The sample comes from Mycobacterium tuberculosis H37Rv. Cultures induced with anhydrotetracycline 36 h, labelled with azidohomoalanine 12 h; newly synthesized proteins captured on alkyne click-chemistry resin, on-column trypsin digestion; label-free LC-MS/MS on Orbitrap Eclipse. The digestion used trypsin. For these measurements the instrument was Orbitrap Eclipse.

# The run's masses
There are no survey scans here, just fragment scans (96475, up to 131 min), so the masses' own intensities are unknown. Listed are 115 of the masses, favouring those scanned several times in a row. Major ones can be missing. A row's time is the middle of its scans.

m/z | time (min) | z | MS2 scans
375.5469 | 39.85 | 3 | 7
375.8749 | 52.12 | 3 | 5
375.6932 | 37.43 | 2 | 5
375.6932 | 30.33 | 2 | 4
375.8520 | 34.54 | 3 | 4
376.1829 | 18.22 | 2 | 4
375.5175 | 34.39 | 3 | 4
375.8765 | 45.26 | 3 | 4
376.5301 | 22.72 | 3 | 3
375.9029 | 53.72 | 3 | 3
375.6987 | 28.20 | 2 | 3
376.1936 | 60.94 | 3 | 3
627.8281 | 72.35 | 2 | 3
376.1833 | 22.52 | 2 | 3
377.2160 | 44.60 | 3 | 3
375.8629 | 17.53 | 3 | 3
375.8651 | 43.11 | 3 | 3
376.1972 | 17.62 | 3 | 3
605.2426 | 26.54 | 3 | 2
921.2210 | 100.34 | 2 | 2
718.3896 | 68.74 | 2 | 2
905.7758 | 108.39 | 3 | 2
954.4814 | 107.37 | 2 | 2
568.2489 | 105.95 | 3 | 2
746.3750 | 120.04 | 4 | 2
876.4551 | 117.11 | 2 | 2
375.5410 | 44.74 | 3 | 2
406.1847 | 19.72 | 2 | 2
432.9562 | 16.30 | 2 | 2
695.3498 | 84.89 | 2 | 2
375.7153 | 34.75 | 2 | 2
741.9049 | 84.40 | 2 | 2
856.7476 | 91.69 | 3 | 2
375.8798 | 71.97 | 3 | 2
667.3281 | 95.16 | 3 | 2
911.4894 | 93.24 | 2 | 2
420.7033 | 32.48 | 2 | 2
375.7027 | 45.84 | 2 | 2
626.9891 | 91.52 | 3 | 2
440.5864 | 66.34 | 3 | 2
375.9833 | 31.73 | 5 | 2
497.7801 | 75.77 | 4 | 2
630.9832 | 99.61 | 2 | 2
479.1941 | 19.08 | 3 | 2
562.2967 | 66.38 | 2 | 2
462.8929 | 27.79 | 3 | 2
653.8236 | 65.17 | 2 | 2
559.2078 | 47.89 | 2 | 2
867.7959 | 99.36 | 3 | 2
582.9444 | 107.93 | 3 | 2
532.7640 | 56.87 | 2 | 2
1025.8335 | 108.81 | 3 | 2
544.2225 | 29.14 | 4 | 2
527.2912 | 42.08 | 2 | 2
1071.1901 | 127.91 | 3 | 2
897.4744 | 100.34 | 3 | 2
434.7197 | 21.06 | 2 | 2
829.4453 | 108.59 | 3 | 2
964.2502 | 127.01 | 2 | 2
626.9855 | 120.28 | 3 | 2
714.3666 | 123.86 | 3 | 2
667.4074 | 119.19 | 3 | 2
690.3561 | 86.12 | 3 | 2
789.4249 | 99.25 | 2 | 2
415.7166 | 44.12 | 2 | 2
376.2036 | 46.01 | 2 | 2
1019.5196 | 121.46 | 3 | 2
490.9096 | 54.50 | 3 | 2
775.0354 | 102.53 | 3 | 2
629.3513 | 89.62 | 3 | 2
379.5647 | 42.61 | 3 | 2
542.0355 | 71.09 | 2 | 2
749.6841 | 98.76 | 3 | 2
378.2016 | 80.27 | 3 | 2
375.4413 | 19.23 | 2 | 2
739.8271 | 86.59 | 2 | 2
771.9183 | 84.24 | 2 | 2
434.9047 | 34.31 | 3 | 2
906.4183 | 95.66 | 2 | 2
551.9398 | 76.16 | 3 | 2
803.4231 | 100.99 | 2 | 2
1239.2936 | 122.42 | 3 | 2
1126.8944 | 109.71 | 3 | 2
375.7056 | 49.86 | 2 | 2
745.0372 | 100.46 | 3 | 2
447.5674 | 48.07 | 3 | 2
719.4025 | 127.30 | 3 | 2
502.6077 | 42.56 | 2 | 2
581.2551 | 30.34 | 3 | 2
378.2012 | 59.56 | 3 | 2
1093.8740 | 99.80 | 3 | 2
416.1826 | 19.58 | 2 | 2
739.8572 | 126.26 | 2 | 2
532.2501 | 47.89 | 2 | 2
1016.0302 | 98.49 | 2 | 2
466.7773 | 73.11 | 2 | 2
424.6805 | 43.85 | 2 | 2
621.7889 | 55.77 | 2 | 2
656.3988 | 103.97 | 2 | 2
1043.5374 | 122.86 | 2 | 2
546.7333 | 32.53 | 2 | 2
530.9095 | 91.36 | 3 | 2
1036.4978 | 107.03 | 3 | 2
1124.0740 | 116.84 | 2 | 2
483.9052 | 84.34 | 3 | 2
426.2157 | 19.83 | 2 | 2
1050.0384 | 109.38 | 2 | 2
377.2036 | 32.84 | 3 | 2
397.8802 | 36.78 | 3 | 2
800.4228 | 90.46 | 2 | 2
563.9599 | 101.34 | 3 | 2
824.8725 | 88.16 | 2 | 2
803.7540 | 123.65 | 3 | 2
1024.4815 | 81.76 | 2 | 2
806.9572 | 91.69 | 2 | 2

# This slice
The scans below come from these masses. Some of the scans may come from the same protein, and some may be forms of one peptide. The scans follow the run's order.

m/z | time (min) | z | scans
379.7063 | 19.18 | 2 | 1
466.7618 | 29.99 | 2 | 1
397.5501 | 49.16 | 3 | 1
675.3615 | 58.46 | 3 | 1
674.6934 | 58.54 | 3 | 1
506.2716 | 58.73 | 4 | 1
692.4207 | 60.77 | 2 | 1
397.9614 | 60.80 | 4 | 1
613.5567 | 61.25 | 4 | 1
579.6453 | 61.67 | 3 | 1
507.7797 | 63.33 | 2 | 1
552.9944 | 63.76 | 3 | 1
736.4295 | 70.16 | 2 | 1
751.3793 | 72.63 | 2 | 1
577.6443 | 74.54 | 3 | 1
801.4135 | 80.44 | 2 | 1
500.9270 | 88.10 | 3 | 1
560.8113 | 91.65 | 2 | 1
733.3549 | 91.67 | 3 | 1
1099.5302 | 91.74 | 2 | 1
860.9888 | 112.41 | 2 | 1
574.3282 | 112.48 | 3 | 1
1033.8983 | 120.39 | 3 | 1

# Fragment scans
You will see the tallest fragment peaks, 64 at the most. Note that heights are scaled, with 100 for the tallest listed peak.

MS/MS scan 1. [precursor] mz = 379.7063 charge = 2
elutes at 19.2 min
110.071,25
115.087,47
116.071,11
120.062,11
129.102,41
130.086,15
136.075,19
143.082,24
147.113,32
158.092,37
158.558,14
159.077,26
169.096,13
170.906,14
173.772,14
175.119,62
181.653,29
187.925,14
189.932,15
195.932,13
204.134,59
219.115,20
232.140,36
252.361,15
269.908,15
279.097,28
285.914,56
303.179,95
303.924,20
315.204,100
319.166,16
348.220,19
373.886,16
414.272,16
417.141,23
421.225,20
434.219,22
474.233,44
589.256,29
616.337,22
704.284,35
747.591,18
Fragment ions: {"147.113": "y1 +K", "315.204": "y3 +PA", "414.272": "y4 +V", "616.337": "y6 +SD", "143.082": "b2 +AA", "129.102": "y1-18", "130.086": "y1-17", "115.087": "a2"}
Call: AASDVPAK [tentative]
Source protein: DNA topoisomerase 1 (topA, P9WG49), if the peptide is right
Probable second peptide in the scan: RTTDDDMAGR, 3+, precursor 379.84. Ions: y1 175.119, y2 232.140, y3 303.179, y4 434.219, b4 474.233, b5 589.256, b6 704.284

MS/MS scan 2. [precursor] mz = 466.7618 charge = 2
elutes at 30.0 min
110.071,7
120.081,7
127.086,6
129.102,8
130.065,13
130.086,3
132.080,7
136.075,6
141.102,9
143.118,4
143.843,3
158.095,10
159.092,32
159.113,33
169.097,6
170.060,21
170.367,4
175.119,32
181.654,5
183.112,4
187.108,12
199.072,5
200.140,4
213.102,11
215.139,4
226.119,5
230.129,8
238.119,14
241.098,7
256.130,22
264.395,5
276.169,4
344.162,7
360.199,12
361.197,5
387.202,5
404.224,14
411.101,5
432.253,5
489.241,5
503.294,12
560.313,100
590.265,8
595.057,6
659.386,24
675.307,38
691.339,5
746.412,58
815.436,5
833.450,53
Fragment ions: {"175.119": "y1 +R", "276.169": "y2 +T", "404.224": "y3 +Q", "503.294": "y4 +V", "560.313": "y5 +G", "659.386": "y6 +V", "746.412": "y7 +S", "833.450": "y8 +S", "187.108": "b2 +VS", "158.095": "y1-17", "387.202": "y3-17", "815.436": "y8-18", "169.097": "b2-18", "256.130": "b3-18", "159.113": "a2"}
Call: VSSVGVQTR [firm]
Source protein: Uncharacterized oxidoreductase Rv1543 (Rv1543, P9WGS1)

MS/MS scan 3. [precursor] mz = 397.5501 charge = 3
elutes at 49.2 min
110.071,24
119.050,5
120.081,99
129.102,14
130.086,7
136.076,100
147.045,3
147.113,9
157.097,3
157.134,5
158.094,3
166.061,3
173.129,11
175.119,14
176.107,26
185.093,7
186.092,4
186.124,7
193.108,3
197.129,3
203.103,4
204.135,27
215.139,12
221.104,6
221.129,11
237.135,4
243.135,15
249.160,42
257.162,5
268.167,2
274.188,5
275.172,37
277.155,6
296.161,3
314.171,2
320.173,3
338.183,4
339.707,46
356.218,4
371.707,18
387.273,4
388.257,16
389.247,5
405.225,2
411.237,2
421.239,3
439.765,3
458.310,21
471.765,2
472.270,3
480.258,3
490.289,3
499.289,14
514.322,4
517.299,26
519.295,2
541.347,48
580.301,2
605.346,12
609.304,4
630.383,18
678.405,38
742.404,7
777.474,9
Fragment ions: {"175.119": "y1 +R", "274.188": "y2 +V", "387.273": "y3 +L", "458.310": "y4 +A", "605.346": "y5 +M[Oxidation]", "742.404": "y6 +H", "371.707": "y6^2", "421.239": "y7^2 +V", "471.765": "y8^2 +T", "158.094": "y1-17", "257.162": "y2-17", "541.347": "y5-64", "678.405": "y6-64", "339.707": "y6-64^2", "777.474": "y7-64", "439.765": "y8-64^2", "221.129": "a2", "320.173": "int(TVH-18)", "338.183": "int(TVH)", "110.071": "imm. H", "120.081": "imm. F"}
Call: FTTVHM[Oxidation]ALVR [firm]
Source protein: Uncharacterized oxidoreductase Rv1543 (Rv1543, P9WGS1)
Probable second peptide in the scan: YLEIAGK, 2+, precursor 397.23. Ions: y1 147.113, y2 204.135, y3 275.172, b2 277.155, y4 388.257, y5 517.299, y6 630.383

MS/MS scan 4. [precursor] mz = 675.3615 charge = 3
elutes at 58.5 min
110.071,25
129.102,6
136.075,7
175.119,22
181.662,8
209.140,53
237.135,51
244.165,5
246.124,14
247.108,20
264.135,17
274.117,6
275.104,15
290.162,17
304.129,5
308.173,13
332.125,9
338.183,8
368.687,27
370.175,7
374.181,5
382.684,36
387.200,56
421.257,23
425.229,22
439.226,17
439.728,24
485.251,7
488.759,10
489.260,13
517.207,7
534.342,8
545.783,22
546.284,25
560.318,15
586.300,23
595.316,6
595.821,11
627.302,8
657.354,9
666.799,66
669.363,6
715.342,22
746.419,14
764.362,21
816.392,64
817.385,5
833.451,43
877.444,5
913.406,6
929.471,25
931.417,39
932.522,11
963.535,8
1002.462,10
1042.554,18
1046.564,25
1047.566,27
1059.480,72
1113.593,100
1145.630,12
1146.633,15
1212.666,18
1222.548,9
Fragment ions: {"175.119": "y1 +R", "560.318": "y5", "746.419": "y7 +SV", "833.451": "y8 +S", "932.522": "y9 +V", "1046.564": "y10 +N", "1145.630": "y11 +V", "627.302": "b5", "764.362": "b6 +H", "382.684": "b6^2", "877.444": "b7 +I", "439.226": "b7^2", "488.759": "b8^2 +V", "545.783": "b9^2 +N", "595.316": "b10^2 +V", "387.200": "y3-17", "308.173": "int(GHI)", "110.071": "imm. H", "439.728": "b7^2 isotope", "489.260": "b8^2 isotope", "546.284": "b9^2 isotope", "595.821": "b10^2 isotope", "1047.566": "y10 isotope", "1146.633": "y11 isotope"}
Call: ERHFGHIVNVSSVGVQTR at M+2 [firm]
Source protein: Uncharacterized oxidoreductase Rv1543 (Rv1543, P9WGS1)

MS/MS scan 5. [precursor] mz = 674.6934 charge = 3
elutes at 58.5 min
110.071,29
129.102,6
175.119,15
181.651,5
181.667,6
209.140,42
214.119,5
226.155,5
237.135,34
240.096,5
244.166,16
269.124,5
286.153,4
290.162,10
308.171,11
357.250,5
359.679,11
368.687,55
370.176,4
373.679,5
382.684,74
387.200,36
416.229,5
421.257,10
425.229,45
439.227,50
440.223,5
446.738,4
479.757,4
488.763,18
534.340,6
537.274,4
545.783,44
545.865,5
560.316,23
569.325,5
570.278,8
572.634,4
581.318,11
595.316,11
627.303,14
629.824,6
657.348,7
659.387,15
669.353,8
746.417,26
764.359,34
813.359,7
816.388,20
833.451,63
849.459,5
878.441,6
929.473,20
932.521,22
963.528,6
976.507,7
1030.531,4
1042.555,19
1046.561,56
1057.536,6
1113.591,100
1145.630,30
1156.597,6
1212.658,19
Relative to scan 2, the neutral mass is about 1089.55 Da heavier. Recurring here: that scan's y1, y5, y6, y7 and y8.
Fragment ions: {"175.119": "y1 +R", "560.316": "y5", "659.387": "y6 +V", "746.417": "y7 +S", "833.451": "y8 +S", "932.521": "y9 +V", "1046.561": "y10 +N", "1145.630": "y11 +V", "286.153": "b2 +ER", "570.278": "b4 +HF", "627.303": "b5 +G", "764.359": "b6 +H", "382.684": "b6^2", "439.227": "b7^2 +I", "976.507": "b8 +V", "488.763": "b8^2", "545.783": "b9^2 +N", "595.316": "b10^2 +V", "387.200": "y3-17", "269.124": "b2-17", "373.679": "b6-18^2", "479.757": "b8-18^2", "537.274": "b9-17^2", "629.824": "b11-18^2", "214.119": "int(VN)", "308.171": "int(GHI)", "110.071": "imm. H"}
Call: ERHFGHIVNVSSVGVQTR [firm]
Source protein: Uncharacterized oxidoreductase Rv1543 (Rv1543, P9WGS1)

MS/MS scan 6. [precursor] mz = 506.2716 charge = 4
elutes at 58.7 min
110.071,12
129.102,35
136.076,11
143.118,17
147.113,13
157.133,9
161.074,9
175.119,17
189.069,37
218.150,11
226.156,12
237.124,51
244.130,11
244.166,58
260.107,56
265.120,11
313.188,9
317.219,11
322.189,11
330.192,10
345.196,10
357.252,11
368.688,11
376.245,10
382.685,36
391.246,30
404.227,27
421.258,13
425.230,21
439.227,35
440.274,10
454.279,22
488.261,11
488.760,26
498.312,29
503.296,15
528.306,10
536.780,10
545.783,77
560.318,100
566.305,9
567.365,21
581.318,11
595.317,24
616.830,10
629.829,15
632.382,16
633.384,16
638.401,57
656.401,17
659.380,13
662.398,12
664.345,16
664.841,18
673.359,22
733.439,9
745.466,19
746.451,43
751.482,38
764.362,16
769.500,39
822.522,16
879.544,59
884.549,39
Same neutral mass as scan 5, in a different charge state and at about the same time. Shared peaks include that scan's b6^2, b7^2, b8^2, b9^2, b10^2, y1, y5 and y6.
Fragment ions: {"175.119": "y1 +R", "404.227": "y3 +QT", "503.296": "y4 +V", "560.318": "y5 +G", "659.380": "y6 +V", "764.362": "b6", "382.685": "b6^2", "439.227": "b7^2 +I", "488.760": "b8^2 +V", "545.783": "b9^2 +N", "595.317": "b10^2 +V", "488.261": "b13^3 +SSV", "536.780": "b9-18^2", "629.829": "b11-18^2", "244.130": "int(SVG)", "313.188": "int(VNV)", "110.071": "imm. H"}
Call: ERHFGHIVNVSSVGVQTR [firm]
Source protein: Uncharacterized oxidoreductase Rv1543 (Rv1543, P9WGS1)

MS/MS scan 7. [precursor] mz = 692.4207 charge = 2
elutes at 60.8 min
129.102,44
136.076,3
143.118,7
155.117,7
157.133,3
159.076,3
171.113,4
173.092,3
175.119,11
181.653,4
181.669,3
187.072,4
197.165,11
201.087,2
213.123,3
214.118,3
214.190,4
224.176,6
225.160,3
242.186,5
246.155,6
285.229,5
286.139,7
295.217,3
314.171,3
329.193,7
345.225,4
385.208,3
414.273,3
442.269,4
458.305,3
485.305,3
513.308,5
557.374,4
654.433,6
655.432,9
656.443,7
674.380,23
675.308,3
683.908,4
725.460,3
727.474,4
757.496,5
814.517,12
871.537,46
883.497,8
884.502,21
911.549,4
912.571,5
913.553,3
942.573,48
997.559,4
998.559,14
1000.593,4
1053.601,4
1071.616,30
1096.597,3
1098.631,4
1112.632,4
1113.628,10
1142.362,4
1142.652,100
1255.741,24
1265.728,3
Fragment ions: {"175.119": "y1 +R", "246.155": "y2 +A", "345.225": "y3 +V", "458.305": "y4 +L", "557.374": "y5 +V", "656.443": "y6 +V", "757.496": "y7 +T", "814.517": "y8 +G", "871.537": "y9 +G", "942.573": "y10 +A", "1071.616": "y11 +E", "1142.652": "y12 +A", "1255.741": "y13 +I", "242.186": "b2 +KI", "442.269": "b4 +AE", "513.308": "b5 +A", "314.171": "b7^2 +GG", "1053.601": "y11-18", "224.176": "b2-18", "225.160": "b2-17", "295.217": "b3-18", "214.190": "a2", "285.229": "a3", "414.273": "a4", "485.305": "a5", "683.908": "p-17^2", "143.118": "int(VA-28)", "159.076": "int(GT)", "171.113": "int(VA)", "173.092": "int(AE-28)", "201.087": "int(AE)", "385.208": "int(IAEA)"}
Call: KIAEAGGTVVLVAR [firm]
Source protein: Uncharacterized oxidoreductase Rv1543 (Rv1543, P9WGS1)

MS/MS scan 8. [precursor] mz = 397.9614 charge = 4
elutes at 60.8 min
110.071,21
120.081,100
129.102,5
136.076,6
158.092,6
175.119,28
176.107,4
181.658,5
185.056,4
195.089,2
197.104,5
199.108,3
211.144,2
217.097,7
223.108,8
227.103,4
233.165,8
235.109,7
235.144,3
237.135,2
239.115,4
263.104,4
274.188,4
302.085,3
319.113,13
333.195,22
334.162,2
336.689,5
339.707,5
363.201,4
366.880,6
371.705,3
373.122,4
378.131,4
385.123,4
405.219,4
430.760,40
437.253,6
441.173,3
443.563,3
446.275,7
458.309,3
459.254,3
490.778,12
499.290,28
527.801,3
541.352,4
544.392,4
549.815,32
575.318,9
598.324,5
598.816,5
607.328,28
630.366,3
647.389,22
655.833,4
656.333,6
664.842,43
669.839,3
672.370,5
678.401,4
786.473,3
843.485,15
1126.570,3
Fragment ions: {"175.119": "y1 +R", "274.188": "y2 +V", "437.253": "y3 +Y", "647.389": "y5 +PI", "430.760": "y7^2 +GR", "499.290": "y8^2 +H", "333.195": "y8^3", "549.815": "y9^2 +T", "366.880": "y9^3", "607.328": "y10^2 +D", "405.219": "y10^3", "664.842": "y11^2 +D", "443.563": "y11^3", "158.092": "y1-17", "630.366": "y5-17", "843.485": "y7-17", "490.778": "y8-17^2", "598.324": "y10-18^2", "598.816": "y10-17^2", "655.833": "y11-18^2", "656.333": "y11-17^2", "233.165": "a2", "195.089": "int(HG)", "211.144": "int(PI)", "235.109": "int(FD-28)", "239.115": "int(TH)", "263.104": "int(FD)", "378.131": "int(FDD)", "110.071": "imm. H", "120.081": "imm. F", "136.076": "imm. Y"}
Call: LFDDTHGRPIYVR [firm]
Source protein: DNA topoisomerase 1 (topA, P9WG49)

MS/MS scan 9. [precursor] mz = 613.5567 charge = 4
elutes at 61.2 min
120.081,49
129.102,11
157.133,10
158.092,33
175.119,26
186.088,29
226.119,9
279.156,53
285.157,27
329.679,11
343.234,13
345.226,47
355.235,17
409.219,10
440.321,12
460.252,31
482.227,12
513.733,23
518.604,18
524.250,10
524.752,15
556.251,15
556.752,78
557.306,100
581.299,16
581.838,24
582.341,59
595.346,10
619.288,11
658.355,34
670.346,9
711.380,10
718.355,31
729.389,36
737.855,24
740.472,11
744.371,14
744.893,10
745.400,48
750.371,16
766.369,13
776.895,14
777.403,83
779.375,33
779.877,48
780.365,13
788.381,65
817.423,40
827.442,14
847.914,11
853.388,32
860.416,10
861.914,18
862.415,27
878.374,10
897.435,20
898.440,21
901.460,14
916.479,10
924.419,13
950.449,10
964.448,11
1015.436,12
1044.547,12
Fragment ions: {"175.119": "y1 +R", "345.226": "y3 +AV", "460.252": "y4 +D", "557.306": "y5 +P", "279.156": "y5^2", "658.355": "y6 +T", "329.679": "y6^2", "729.389": "y7 +A", "670.346": "y19^3", "186.088": "b2 +NA", "964.448": "b9", "737.855": "b14^2", "788.381": "b15^2 +T", "861.914": "b16^2 +F", "897.435": "b17^2 +A", "711.380": "y7-18", "827.442": "y16-18^2", "779.375": "b15-18^2", "158.092": "a2", "226.119": "int(PAG)", "120.081": "imm. F", "779.877": "b15-18^2 isotope", "862.415": "b16^2 isotope"}
Call: NAQEAHEAIRPAGETFATPDAVR [firm]
Source protein: DNA topoisomerase 1 (topA, P9WG49)

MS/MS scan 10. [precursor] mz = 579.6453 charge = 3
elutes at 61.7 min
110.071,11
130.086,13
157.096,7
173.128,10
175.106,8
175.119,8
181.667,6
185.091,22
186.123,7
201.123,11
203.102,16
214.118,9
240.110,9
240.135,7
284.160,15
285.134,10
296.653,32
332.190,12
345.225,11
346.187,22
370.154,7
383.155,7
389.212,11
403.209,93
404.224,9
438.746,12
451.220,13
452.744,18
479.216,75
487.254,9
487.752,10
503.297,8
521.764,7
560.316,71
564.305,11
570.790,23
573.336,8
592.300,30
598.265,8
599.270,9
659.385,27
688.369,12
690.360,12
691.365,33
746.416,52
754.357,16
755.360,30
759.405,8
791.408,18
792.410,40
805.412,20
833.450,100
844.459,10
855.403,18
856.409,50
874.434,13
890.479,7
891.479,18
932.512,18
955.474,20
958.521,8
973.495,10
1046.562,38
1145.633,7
Relative to scan 6, the neutral mass is about 285.14 Da lighter. Recurring here: scan 6's y1, y3, y4, y5 and y6. Shifted by that mass, divided by the ion's charge: that scan's b6 to 479.216 (b4 here), b6^2 to 240.110 (b4^2 here), b7^2 to 296.653 (b5^2 here), b8^2 to 346.187 (b6^2 here), b9^2 to 403.209 (b7^2 here).
Fragment ions: {"175.119": "y1 +R", "404.224": "y3 +QT", "503.297": "y4 +V", "560.316": "y5 +G", "659.385": "y6 +V", "746.416": "y7 +S", "833.450": "y8 +S", "932.512": "y9 +V", "1046.562": "y10 +N", "1145.633": "y11 +V", "285.134": "b2 +HF", "479.216": "b4 +GH", "240.110": "b4^2", "592.300": "b5 +I", "296.653": "b5^2", "691.365": "b6 +V", "346.187": "b6^2", "805.412": "b7 +N", "403.209": "b7^2", "452.744": "b8^2 +V", "973.495": "b9-18", "487.254": "b9-18^2", "487.752": "b9-17^2", "451.220": "a4", "564.305": "a5", "157.096": "int(VG)", "186.123": "int(VN-28)", "214.118": "int(VN)", "110.071": "imm. H"}
Call: HFGHIVNVSSVGVQTR [firm]
Source protein: Uncharacterized oxidoreductase Rv1543 (Rv1543, P9WGS1)

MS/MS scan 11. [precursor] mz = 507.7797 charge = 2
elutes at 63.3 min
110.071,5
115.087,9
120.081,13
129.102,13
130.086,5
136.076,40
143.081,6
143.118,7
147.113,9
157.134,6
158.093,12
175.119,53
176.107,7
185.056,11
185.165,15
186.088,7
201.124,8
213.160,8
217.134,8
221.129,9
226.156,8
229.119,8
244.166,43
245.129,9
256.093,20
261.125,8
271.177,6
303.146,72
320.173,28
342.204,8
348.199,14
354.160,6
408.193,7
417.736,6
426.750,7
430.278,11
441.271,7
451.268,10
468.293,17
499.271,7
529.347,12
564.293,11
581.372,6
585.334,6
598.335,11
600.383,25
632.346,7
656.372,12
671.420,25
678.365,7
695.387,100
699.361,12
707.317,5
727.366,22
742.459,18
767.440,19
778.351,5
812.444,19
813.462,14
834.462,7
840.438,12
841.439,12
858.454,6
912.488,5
Fragment ions: {"175.119": "y1 +R", "451.268": "y3 +YL", "598.335": "y4 +F", "695.387": "y5 +P", "348.199": "y5^2", "320.173": "b2 +YR", "564.293": "b4 +PF", "840.438": "b6 +YL", "158.093": "y1-17", "271.177": "y2-17", "678.365": "y5-17", "834.462": "y6-17", "417.736": "y6-17^2", "303.146": "b2-17", "812.444": "a6", "499.271": "p-17^2", "217.134": "int(PF-28)", "245.129": "int(PF)", "408.193": "int(PFY)", "120.081": "imm. F", "136.076": "imm. Y", "841.439": "b6 isotope"}
Call: YRPFYLR [firm]
Source protein: Uncharacterized oxidoreductase Rv1543 (Rv1543, P9WGS1)

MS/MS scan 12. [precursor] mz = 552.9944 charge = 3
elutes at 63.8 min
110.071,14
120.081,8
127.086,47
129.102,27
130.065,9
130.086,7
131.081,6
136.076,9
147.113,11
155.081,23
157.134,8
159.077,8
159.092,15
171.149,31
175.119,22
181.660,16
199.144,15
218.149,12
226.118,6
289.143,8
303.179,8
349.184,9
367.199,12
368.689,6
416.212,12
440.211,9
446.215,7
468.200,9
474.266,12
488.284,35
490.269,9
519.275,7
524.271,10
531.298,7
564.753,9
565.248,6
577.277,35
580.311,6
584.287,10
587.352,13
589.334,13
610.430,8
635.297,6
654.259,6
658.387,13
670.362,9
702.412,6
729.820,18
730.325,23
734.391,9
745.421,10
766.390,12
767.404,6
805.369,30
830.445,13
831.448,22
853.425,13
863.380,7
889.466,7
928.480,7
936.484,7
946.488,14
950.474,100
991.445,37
Fragment ions: {"147.113": "y1 +K", "218.149": "y2 +A", "488.284": "y6", "658.387": "y8 +GI", "745.421": "y9 +S", "889.466": "y11 +GS", "946.488": "y12 +G", "524.271": "y13^2 +T", "610.430": "b6", "129.102": "y1-18", "130.086": "y1-17", "928.480": "y12-18"}
Call: GKVVLITGGSSGIGAAAAK [good]
Source protein: Uncharacterized oxidoreductase Rv1543 (Rv1543, P9WGS1)
Probable second peptide in the scan: GPPSWNVGYK, 2+, precursor 552.78. Ions: b2 155.081, y3 367.199, y5 580.311, y6 766.390, y8 950.474

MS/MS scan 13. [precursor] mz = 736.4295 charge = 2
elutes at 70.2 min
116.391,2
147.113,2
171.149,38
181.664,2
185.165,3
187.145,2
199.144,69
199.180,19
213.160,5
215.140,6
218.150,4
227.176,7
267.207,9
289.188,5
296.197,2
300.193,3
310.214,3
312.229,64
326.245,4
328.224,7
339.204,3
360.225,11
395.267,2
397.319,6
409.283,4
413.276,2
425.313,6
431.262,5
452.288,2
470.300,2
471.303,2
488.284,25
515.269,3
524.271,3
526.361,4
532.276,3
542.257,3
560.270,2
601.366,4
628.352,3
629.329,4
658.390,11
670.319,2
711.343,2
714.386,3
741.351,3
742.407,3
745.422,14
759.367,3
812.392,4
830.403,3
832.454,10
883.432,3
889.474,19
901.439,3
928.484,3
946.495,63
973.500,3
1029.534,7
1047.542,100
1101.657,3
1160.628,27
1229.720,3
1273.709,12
Against scan 12, the neutral mass is about 185.12 Da lighter. The peaks in common include scan 12's y1, y2, y6, y8, y9, y11, y12 and y13^2. Shifted by that mass: scan 12's b6 to 425.313 (b4 here).
Fragment ions: {"147.113": "y1 +K", "218.150": "y2 +A", "289.188": "y3 +A", "360.225": "y4 +A", "431.262": "y5 +A", "488.284": "y6 +G", "601.366": "y7 +I", "658.390": "y8 +G", "745.422": "y9 +S", "832.454": "y10 +S", "889.474": "y11 +G", "946.495": "y12 +G", "1047.542": "y13 +T", "524.271": "y13^2", "1160.628": "y14 +I", "1273.709": "y15 +L", "199.144": "b2 +VV", "312.229": "b3 +L", "425.313": "b4 +I", "526.361": "b5 +T", "928.484": "y12-18", "1029.534": "y13-18", "515.269": "y13-18^2", "628.352": "y15-18^2", "171.149": "a2", "397.319": "a4", "185.165": "int(VL-28)", "187.145": "int(IT-28)", "199.180": "int(LI-28)", "213.160": "int(VL)", "215.140": "int(IT)", "227.176": "int(LI)", "310.214": "int(LIT-18)", "326.245": "int(VLI)", "328.224": "int(LIT)"}
Call: VVLITGGSSGIGAAAAK [firm]
Source protein: Uncharacterized oxidoreductase Rv1543 (Rv1543, P9WGS1)

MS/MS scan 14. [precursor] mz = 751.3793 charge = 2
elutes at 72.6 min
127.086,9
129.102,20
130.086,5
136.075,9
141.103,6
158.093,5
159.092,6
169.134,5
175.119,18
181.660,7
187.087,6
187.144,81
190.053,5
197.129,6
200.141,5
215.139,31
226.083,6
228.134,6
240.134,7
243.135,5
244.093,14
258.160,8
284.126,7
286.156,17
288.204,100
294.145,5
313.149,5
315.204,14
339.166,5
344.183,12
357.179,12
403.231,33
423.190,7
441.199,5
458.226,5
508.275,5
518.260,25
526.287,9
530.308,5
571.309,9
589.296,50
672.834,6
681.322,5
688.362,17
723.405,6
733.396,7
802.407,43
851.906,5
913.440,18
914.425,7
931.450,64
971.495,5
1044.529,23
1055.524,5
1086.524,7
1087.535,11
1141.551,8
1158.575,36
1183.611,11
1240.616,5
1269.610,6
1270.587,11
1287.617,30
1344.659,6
Fragment ions: {"175.119": "y1 +R", "288.204": "y2 +I", "403.231": "y3 +D", "518.260": "y4 +N[Deamidated]", "589.296": "y5 +A", "688.362": "y6 +V", "802.407": "y7 +N", "931.450": "y8 +E", "1044.529": "y9 +L", "1158.575": "y10 +N", "1287.617": "y11 +E", "215.139": "b2 +TL", "344.183": "b3 +E", "458.226": "b4 +N", "571.309": "b5 +L", "158.093": "y1-17", "913.440": "y8-18", "914.425": "y8-17", "1141.551": "y10-17", "1269.610": "y11-18", "1270.587": "y11-17", "197.129": "b2-18", "441.199": "b4-17", "187.144": "a2", "200.141": "int(NL-28)", "226.083": "int(EN-18)", "228.134": "int(NL)", "243.135": "int(LE)", "244.093": "int(EN)", "339.166": "int(LEN-18)", "357.179": "int(LEN)"}
Call: TLENLENVAN[Deamidated]DIR [firm]
Source protein: Uncharacterized oxidoreductase Rv1543 (Rv1543, P9WGS1)

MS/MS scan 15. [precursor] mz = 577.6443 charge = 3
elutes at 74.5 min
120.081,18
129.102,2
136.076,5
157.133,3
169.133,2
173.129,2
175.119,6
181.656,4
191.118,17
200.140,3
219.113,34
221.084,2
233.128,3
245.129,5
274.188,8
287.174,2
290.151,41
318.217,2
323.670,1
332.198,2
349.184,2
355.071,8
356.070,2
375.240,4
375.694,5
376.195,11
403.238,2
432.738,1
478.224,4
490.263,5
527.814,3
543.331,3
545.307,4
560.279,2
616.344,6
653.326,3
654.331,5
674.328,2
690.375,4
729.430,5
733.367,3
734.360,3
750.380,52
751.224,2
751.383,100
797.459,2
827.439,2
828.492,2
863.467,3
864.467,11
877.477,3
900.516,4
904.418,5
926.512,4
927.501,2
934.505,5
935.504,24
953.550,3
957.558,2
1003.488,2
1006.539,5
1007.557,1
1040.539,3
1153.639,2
Fragment ions: {"175.119": "y1 +R", "349.184": "y3 +SS", "478.224": "y4 +E", "690.375": "y6 +IV", "877.477": "b9", "1040.539": "b10 +Y", "1153.639": "b11 +I", "245.129": "y2-17", "545.307": "b5-18", "136.076": "imm. Y"}
Call: KLASYLGSGYIVESSR at M+1 [fair]
Source protein: DNA topoisomerase 1 (topA, P9WG49), if the peptide is right

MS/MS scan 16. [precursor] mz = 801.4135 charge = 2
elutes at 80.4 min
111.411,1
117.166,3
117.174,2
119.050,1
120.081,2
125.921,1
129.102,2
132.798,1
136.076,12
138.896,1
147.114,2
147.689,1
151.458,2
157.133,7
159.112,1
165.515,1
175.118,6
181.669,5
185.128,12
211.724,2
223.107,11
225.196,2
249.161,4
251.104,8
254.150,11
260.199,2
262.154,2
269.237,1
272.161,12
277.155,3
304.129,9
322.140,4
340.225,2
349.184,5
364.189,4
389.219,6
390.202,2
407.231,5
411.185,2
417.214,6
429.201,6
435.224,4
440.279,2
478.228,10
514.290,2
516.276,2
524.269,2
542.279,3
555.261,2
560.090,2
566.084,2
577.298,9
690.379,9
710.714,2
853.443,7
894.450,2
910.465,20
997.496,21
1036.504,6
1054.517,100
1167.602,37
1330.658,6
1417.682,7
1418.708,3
Fragment ions: {"175.118": "y1 +R", "262.154": "y2 +S", "349.184": "y3 +S", "478.228": "y4 +E", "577.298": "y5 +V", "690.379": "y6 +I", "853.443": "y7 +Y", "910.465": "y8 +G", "997.496": "y9 +S", "1054.517": "y10 +G", "1167.602": "y11 +L", "1330.658": "y12 +Y", "1417.682": "y13 +S", "185.128": "b2 +LA", "272.161": "b3 +S", "435.224": "b4 +Y", "1036.504": "y10-18", "254.150": "b3-18", "417.214": "b4-18", "157.133": "a2", "407.231": "a4", "223.107": "int(SY-28)", "249.161": "int(YL-28)", "251.104": "int(SY)", "277.155": "int(YL)", "304.129": "int(ASY-18)", "322.140": "int(ASY)", "364.189": "int(SYL)", "136.076": "imm. Y"}
Call: LASYLGSGYIVESSR [firm]
Source protein: DNA topoisomerase 1 (topA, P9WG49)

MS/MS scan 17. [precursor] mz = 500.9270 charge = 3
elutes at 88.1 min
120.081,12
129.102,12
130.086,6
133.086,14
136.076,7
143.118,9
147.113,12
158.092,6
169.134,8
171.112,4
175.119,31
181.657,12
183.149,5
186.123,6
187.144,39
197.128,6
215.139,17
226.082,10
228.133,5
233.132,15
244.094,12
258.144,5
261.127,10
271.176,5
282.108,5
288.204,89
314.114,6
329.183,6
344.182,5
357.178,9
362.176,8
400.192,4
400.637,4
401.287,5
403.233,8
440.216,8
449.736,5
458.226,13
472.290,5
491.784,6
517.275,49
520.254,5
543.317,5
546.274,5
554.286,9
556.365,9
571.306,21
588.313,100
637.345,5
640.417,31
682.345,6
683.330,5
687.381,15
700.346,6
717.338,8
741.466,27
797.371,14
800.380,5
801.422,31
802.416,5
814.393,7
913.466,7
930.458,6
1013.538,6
Relative to scan 14, this peptide measures about 0.98 Da lighter. The peaks in common include that scan's b2, b3, b4, b5, y1, y2 and y3. Moved by the same mass: that scan's y4 to 517.275, y5 to 588.313, y6 to 687.381, y7 to 801.422, y8 to 930.458.
Fragment ions: {"175.119": "y1 +R", "288.204": "y2 +I", "403.233": "y3 +D", "517.275": "y4 +N", "588.313": "y5 +A", "687.381": "y6 +V", "801.422": "y7 +N", "930.458": "y8 +E", "215.139": "b2 +TL", "344.182": "b3 +E", "458.226": "b4 +N", "571.306": "b5 +L", "700.346": "b6 +E", "814.393": "b7 +N", "913.466": "b8 +V", "158.092": "y1-17", "271.176": "y2-17", "197.128": "b2-18", "440.216": "b4-18", "554.286": "b5-17", "682.345": "b6-18", "683.330": "b6-17", "797.371": "b7-17", "187.144": "a2", "543.317": "a5", "143.118": "int(VA-28)", "171.112": "int(VA)", "226.082": "int(EN-18)", "228.133": "int(NL)", "244.094": "int(EN)", "357.178": "int(LEN)"}
Call: TLENLENVANDIR [firm]
Source protein: Uncharacterized oxidoreductase Rv1543 (Rv1543, P9WGS1)

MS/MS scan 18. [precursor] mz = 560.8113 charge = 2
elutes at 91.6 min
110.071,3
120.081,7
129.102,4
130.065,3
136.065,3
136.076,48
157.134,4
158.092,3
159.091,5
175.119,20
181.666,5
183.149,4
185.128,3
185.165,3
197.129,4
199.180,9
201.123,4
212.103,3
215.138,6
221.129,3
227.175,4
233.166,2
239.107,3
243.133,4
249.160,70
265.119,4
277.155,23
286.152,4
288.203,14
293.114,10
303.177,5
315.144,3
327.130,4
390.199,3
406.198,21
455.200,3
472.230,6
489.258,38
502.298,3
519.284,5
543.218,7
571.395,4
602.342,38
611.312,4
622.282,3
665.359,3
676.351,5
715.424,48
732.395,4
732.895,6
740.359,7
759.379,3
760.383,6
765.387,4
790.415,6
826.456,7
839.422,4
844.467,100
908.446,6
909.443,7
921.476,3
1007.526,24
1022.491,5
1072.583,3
Fragment ions: {"175.119": "y1 +R", "303.177": "y2 +Q", "489.258": "y3 +W", "602.342": "y4 +I", "715.424": "y5 +L", "844.467": "y6 +E", "1007.526": "y7 +Y", "277.155": "b2 +LY", "406.198": "b3 +E", "519.284": "b4 +L", "158.092": "y1-17", "286.152": "y2-17", "472.230": "y3-17", "826.456": "y6-18", "249.160": "a2", "199.180": "int(LI-28)", "215.138": "int(EL-28)", "227.175": "int(LI)", "243.133": "int(EL)", "265.119": "int(YE-28)", "293.114": "int(YE)", "315.144": "int(WQ)", "136.076": "imm. Y", "159.091": "imm. W"}
Call: LYELIWQR [firm]
Source protein: DNA topoisomerase 1 (topA, P9WG49)

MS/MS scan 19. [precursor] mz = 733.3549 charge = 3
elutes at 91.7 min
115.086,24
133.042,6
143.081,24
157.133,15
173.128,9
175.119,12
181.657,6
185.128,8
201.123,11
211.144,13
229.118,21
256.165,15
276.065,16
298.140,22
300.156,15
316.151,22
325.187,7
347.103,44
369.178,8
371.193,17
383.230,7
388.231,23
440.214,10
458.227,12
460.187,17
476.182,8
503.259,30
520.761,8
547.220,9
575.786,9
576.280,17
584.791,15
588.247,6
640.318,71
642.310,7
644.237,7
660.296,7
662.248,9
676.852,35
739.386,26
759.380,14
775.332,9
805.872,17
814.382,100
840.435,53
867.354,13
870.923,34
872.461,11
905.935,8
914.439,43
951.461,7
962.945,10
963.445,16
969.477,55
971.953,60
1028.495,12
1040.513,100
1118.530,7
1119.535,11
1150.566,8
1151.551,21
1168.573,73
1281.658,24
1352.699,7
Fragment ions: {"175.119": "y1 +R", "388.231": "y3 +NV", "503.259": "y4 +D", "640.318": "y5 +H", "739.386": "y6 +V", "840.435": "y7 +T", "969.477": "y8 +E", "1040.513": "y9 +A", "520.761": "y9^2", "1168.573": "y10 +Q", "584.791": "y10^2", "1281.658": "y11 +L", "1352.699": "y12 +A", "676.852": "y12^2", "814.382": "y14^2 +C[Carbamidomethyl]D", "870.923": "y15^2 +L", "914.439": "y16^2 +S", "971.953": "y17^2 +D", "1028.495": "y18^2 +L", "143.081": "b2 +AA", "256.165": "b3 +L", "371.193": "b4 +D", "458.227": "b5 +S", "962.945": "b18^2", "951.461": "y8-18", "1150.566": "y10-18", "1151.551": "y10-17", "575.786": "y10-18^2", "576.280": "y10-17^2", "805.872": "y14-17^2", "963.445": "y17-17^2", "440.214": "b5-18", "115.086": "a2", "157.133": "int(AL-28)", "173.128": "int(SL-28)", "185.128": "int(AL)", "201.123": "int(SL)", "229.118": "int(LD)", "276.065": "int(C[Carbamidomethyl]D)", "298.140": "int(LDS-18)", "300.156": "int(ALD)", "316.151": "int(LDS)", "347.103": "int(C[Carbamidomethyl]DA)", "460.187": "int(LC[Carbamidomethyl]DA)", "476.182": "int(DSLC[Carbamidomethyl])", "133.042": "imm. C(cam)"}
Call: AALDSLC[Carbamidomethyl]DALQAETVHDNVR [firm]
Source protein: Uncharacterized oxidoreductase Rv1543 (Rv1543, P9WGS1)
Probable second peptide in the scan: FRDGSPVIMDLVSM[Oxidation]DNADAK, 3+, precursor 733.02. Ions: b7 759.380, y8 867.354, b8 872.461, b10 1118.530

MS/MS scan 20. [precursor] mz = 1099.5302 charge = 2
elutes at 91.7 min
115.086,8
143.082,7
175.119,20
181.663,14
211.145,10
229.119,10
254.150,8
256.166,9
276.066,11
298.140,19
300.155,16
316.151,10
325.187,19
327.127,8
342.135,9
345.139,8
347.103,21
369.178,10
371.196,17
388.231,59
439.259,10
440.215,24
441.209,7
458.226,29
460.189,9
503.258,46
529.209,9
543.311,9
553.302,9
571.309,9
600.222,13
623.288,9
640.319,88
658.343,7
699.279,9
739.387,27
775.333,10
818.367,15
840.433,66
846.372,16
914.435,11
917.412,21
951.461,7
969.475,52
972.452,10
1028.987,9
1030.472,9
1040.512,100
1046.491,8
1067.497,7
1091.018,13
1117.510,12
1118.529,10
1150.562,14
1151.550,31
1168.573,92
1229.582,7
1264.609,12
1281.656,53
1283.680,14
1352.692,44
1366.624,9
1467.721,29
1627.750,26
The same neutral mass as scan 19, in a different charge state and at about the same time. Shared peaks include that scan's y6, y7, y8, y9, y10, y11, y12 and y16^2.
Fragment ions: {"175.119": "y1 +R", "388.231": "y3 +NV", "503.258": "y4 +D", "640.319": "y5 +H", "739.387": "y6 +V", "840.433": "y7 +T", "969.475": "y8 +E", "1040.512": "y9 +A", "1168.573": "y10 +Q", "1281.656": "y11 +L", "1352.692": "y12 +A", "1467.721": "y13 +D", "1627.750": "y14 +C[Carbamidomethyl]", "914.435": "y16^2 +SL", "143.082": "b2 +AA", "256.166": "b3 +L", "371.196": "b4 +D", "458.226": "b5 +S", "571.309": "b6 +L", "846.372": "b8 +C[Carbamidomethyl]D", "917.412": "b9 +A", "1229.582": "b12 +LQA", "623.288": "y5-17", "951.461": "y8-18", "1150.562": "y10-18", "1151.550": "y10-17", "440.215": "b5-18", "553.302": "b6-18", "115.086": "a2", "543.311": "a6", "818.367": "a8", "1091.018": "p-17^2", "229.119": "int(LD)", "276.066": "int(C[Carbamidomethyl]D)", "298.140": "int(LDS-18)", "300.155": "int(ALD)", "316.151": "int(LDS)", "347.103": "int(C[Carbamidomethyl]DA)", "460.189": "int(LC[Carbamidomethyl]DA)"}
Call: AALDSLC[Carbamidomethyl]DALQAETVHDNVR [firm]
Source protein: Uncharacterized oxidoreductase Rv1543 (Rv1543, P9WGS1)

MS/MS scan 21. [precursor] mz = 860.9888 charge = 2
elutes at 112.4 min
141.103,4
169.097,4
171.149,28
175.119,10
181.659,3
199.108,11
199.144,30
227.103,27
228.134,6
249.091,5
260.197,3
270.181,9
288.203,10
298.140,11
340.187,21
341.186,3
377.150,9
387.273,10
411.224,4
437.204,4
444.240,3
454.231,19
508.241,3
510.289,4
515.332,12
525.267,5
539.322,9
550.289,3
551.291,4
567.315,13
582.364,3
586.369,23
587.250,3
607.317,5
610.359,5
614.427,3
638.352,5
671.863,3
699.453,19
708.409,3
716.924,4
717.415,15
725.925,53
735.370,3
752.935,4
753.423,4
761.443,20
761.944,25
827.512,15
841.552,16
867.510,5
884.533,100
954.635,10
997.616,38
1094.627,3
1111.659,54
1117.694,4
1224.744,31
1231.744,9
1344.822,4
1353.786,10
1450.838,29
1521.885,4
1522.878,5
Fragment ions: {"260.197": "y2 +LK", "614.427": "y5 +QLI", "841.552": "y8 +GAV", "954.635": "y9 +L", "1117.694": "y10 +Y", "1231.744": "y11 +N", "1344.822": "y12 +L", "249.091": "b2 +TM[Oxidation]", "377.150": "b3 +Q", "587.250": "b5-17"}
Call: TM[Oxidation]QLNYLGAVQLILK [good]
Source protein: Uncharacterized oxidoreductase Rv1543 (Rv1543, P9WGS1)
Probable second peptide in the scan: VVAPELNLGQLAQVLR, 2+, precursor 860.51. Ions: y1 175.119, b2 199.144, b3 270.181, y2 288.203, y3 387.273, y4 515.332, y5 586.369, y6 699.453, y7 827.512, y8 884.533, y9 997.616, y10 1111.659, y11 1224.744, y12 1353.786, y13 1450.838, y14 1521.885

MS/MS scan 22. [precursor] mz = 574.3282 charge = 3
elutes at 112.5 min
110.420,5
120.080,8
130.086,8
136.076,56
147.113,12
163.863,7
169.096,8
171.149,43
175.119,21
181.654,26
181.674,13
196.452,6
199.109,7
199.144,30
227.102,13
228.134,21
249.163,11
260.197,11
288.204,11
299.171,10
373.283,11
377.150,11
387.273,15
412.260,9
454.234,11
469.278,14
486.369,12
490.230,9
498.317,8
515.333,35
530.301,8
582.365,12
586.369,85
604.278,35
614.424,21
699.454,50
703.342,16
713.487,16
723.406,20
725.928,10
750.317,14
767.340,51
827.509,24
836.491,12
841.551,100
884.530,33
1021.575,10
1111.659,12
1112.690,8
Same neutral mass as scan 21, in a different charge state and at about the same time. Recurring here: scan 21's b3, y2, y5 and y8.
Fragment ions: {"147.113": "y1 +K", "260.197": "y2 +L", "373.283": "y3 +I", "486.369": "y4 +L", "614.424": "y5 +Q", "713.487": "y6 +V", "841.551": "y8 +GA", "377.150": "b3 +TM[Oxidation]Q", "490.230": "b4 +L", "604.278": "b5 +N", "767.340": "b6 +Y", "130.086": "y1-17", "703.342": "b6-64", "750.317": "b6-17", "228.134": "int(GAV)", "299.171": "int(AVQ)", "136.076": "imm. Y"}
Call: TM[Oxidation]QLNYLGAVQLILK [firm]
Source protein: Uncharacterized oxidoreductase Rv1543 (Rv1543, P9WGS1)
Probable second peptide in the scan: VVAPELNLGQLAQVLR, 3+, precursor 574.01. Ions: y1 175.119, b2 199.144, y2 288.204, y3 387.273, y4 515.333, y5 586.369, y6 699.454, b7 723.406, y7 827.509, b8 836.491, y8 884.530, b10 1021.575, y10 1111.659

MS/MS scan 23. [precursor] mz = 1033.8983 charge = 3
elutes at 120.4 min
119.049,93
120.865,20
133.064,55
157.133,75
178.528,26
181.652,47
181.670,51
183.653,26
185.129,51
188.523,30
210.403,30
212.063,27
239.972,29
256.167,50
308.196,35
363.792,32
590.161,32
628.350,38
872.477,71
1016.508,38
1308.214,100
Fragment ions: none
Call: no reliable match

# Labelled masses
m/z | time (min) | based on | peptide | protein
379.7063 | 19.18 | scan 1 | AASDVPAK (uncertain) | topA, if the peptide is right
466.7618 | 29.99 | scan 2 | VSSVGVQTR | Rv1543
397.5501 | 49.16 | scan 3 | FTTVHM[Oxidation]ALVR | Rv1543
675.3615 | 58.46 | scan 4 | ERHFGHIVNVSSVGVQTR at M+2 | Rv1543
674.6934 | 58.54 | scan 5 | ERHFGHIVNVSSVGVQTR | Rv1543
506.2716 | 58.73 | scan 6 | ERHFGHIVNVSSVGVQTR | Rv1543
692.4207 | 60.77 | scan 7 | KIAEAGGTVVLVAR | Rv1543
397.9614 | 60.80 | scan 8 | LFDDTHGRPIYVR | topA
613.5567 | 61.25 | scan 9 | NAQEAHEAIRPAGETFATPDAVR | topA
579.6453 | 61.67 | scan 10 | HFGHIVNVSSVGVQTR | Rv1543
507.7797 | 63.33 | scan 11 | YRPFYLR | Rv1543
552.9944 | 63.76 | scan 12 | GKVVLITGGSSGIGAAAAK | Rv1543
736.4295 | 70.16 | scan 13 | VVLITGGSSGIGAAAAK | Rv1543
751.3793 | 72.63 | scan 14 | TLENLENVAN[Deamidated]DIR | Rv1543
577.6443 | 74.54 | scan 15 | KLASYLGSGYIVESSR at M+1 (uncertain) | topA, if the peptide is right
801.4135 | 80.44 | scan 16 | LASYLGSGYIVESSR | topA
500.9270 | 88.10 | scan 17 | TLENLENVANDIR | Rv1543
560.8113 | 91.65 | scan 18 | LYELIWQR | topA
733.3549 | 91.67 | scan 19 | AALDSLC[Carbamidomethyl]DALQAETVHDNVR | Rv1543
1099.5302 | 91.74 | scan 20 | AALDSLC[Carbamidomethyl]DALQAETVHDNVR | Rv1543
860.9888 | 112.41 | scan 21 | TM[Oxidation]QLNYLGAVQLILK | Rv1543
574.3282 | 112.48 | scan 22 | TM[Oxidation]QLNYLGAVQLILK | Rv1543
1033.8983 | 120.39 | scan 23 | unknown | -

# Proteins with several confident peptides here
- Scans 2, 3, 4, 5, 6, 7, 10, 11, 12, 13, 14, 17, 19, 20, 21 and 22: 11 peptides of Uncharacterized oxidoreductase Rv1543 (Rv1543, P9WGS1). These scans cover residues 30-36, 53-98, 162-176, 183-200 and 212-241 of its 341 residues.
- Scans 8, 9, 16 and 18: 4 peptides of DNA topoisomerase 1 (topA, P9WG49). These scans cover residues 32-46, 384-406, 419-426 and 646-658 of its 934 residues. Scans 1 and 15 may belong here too.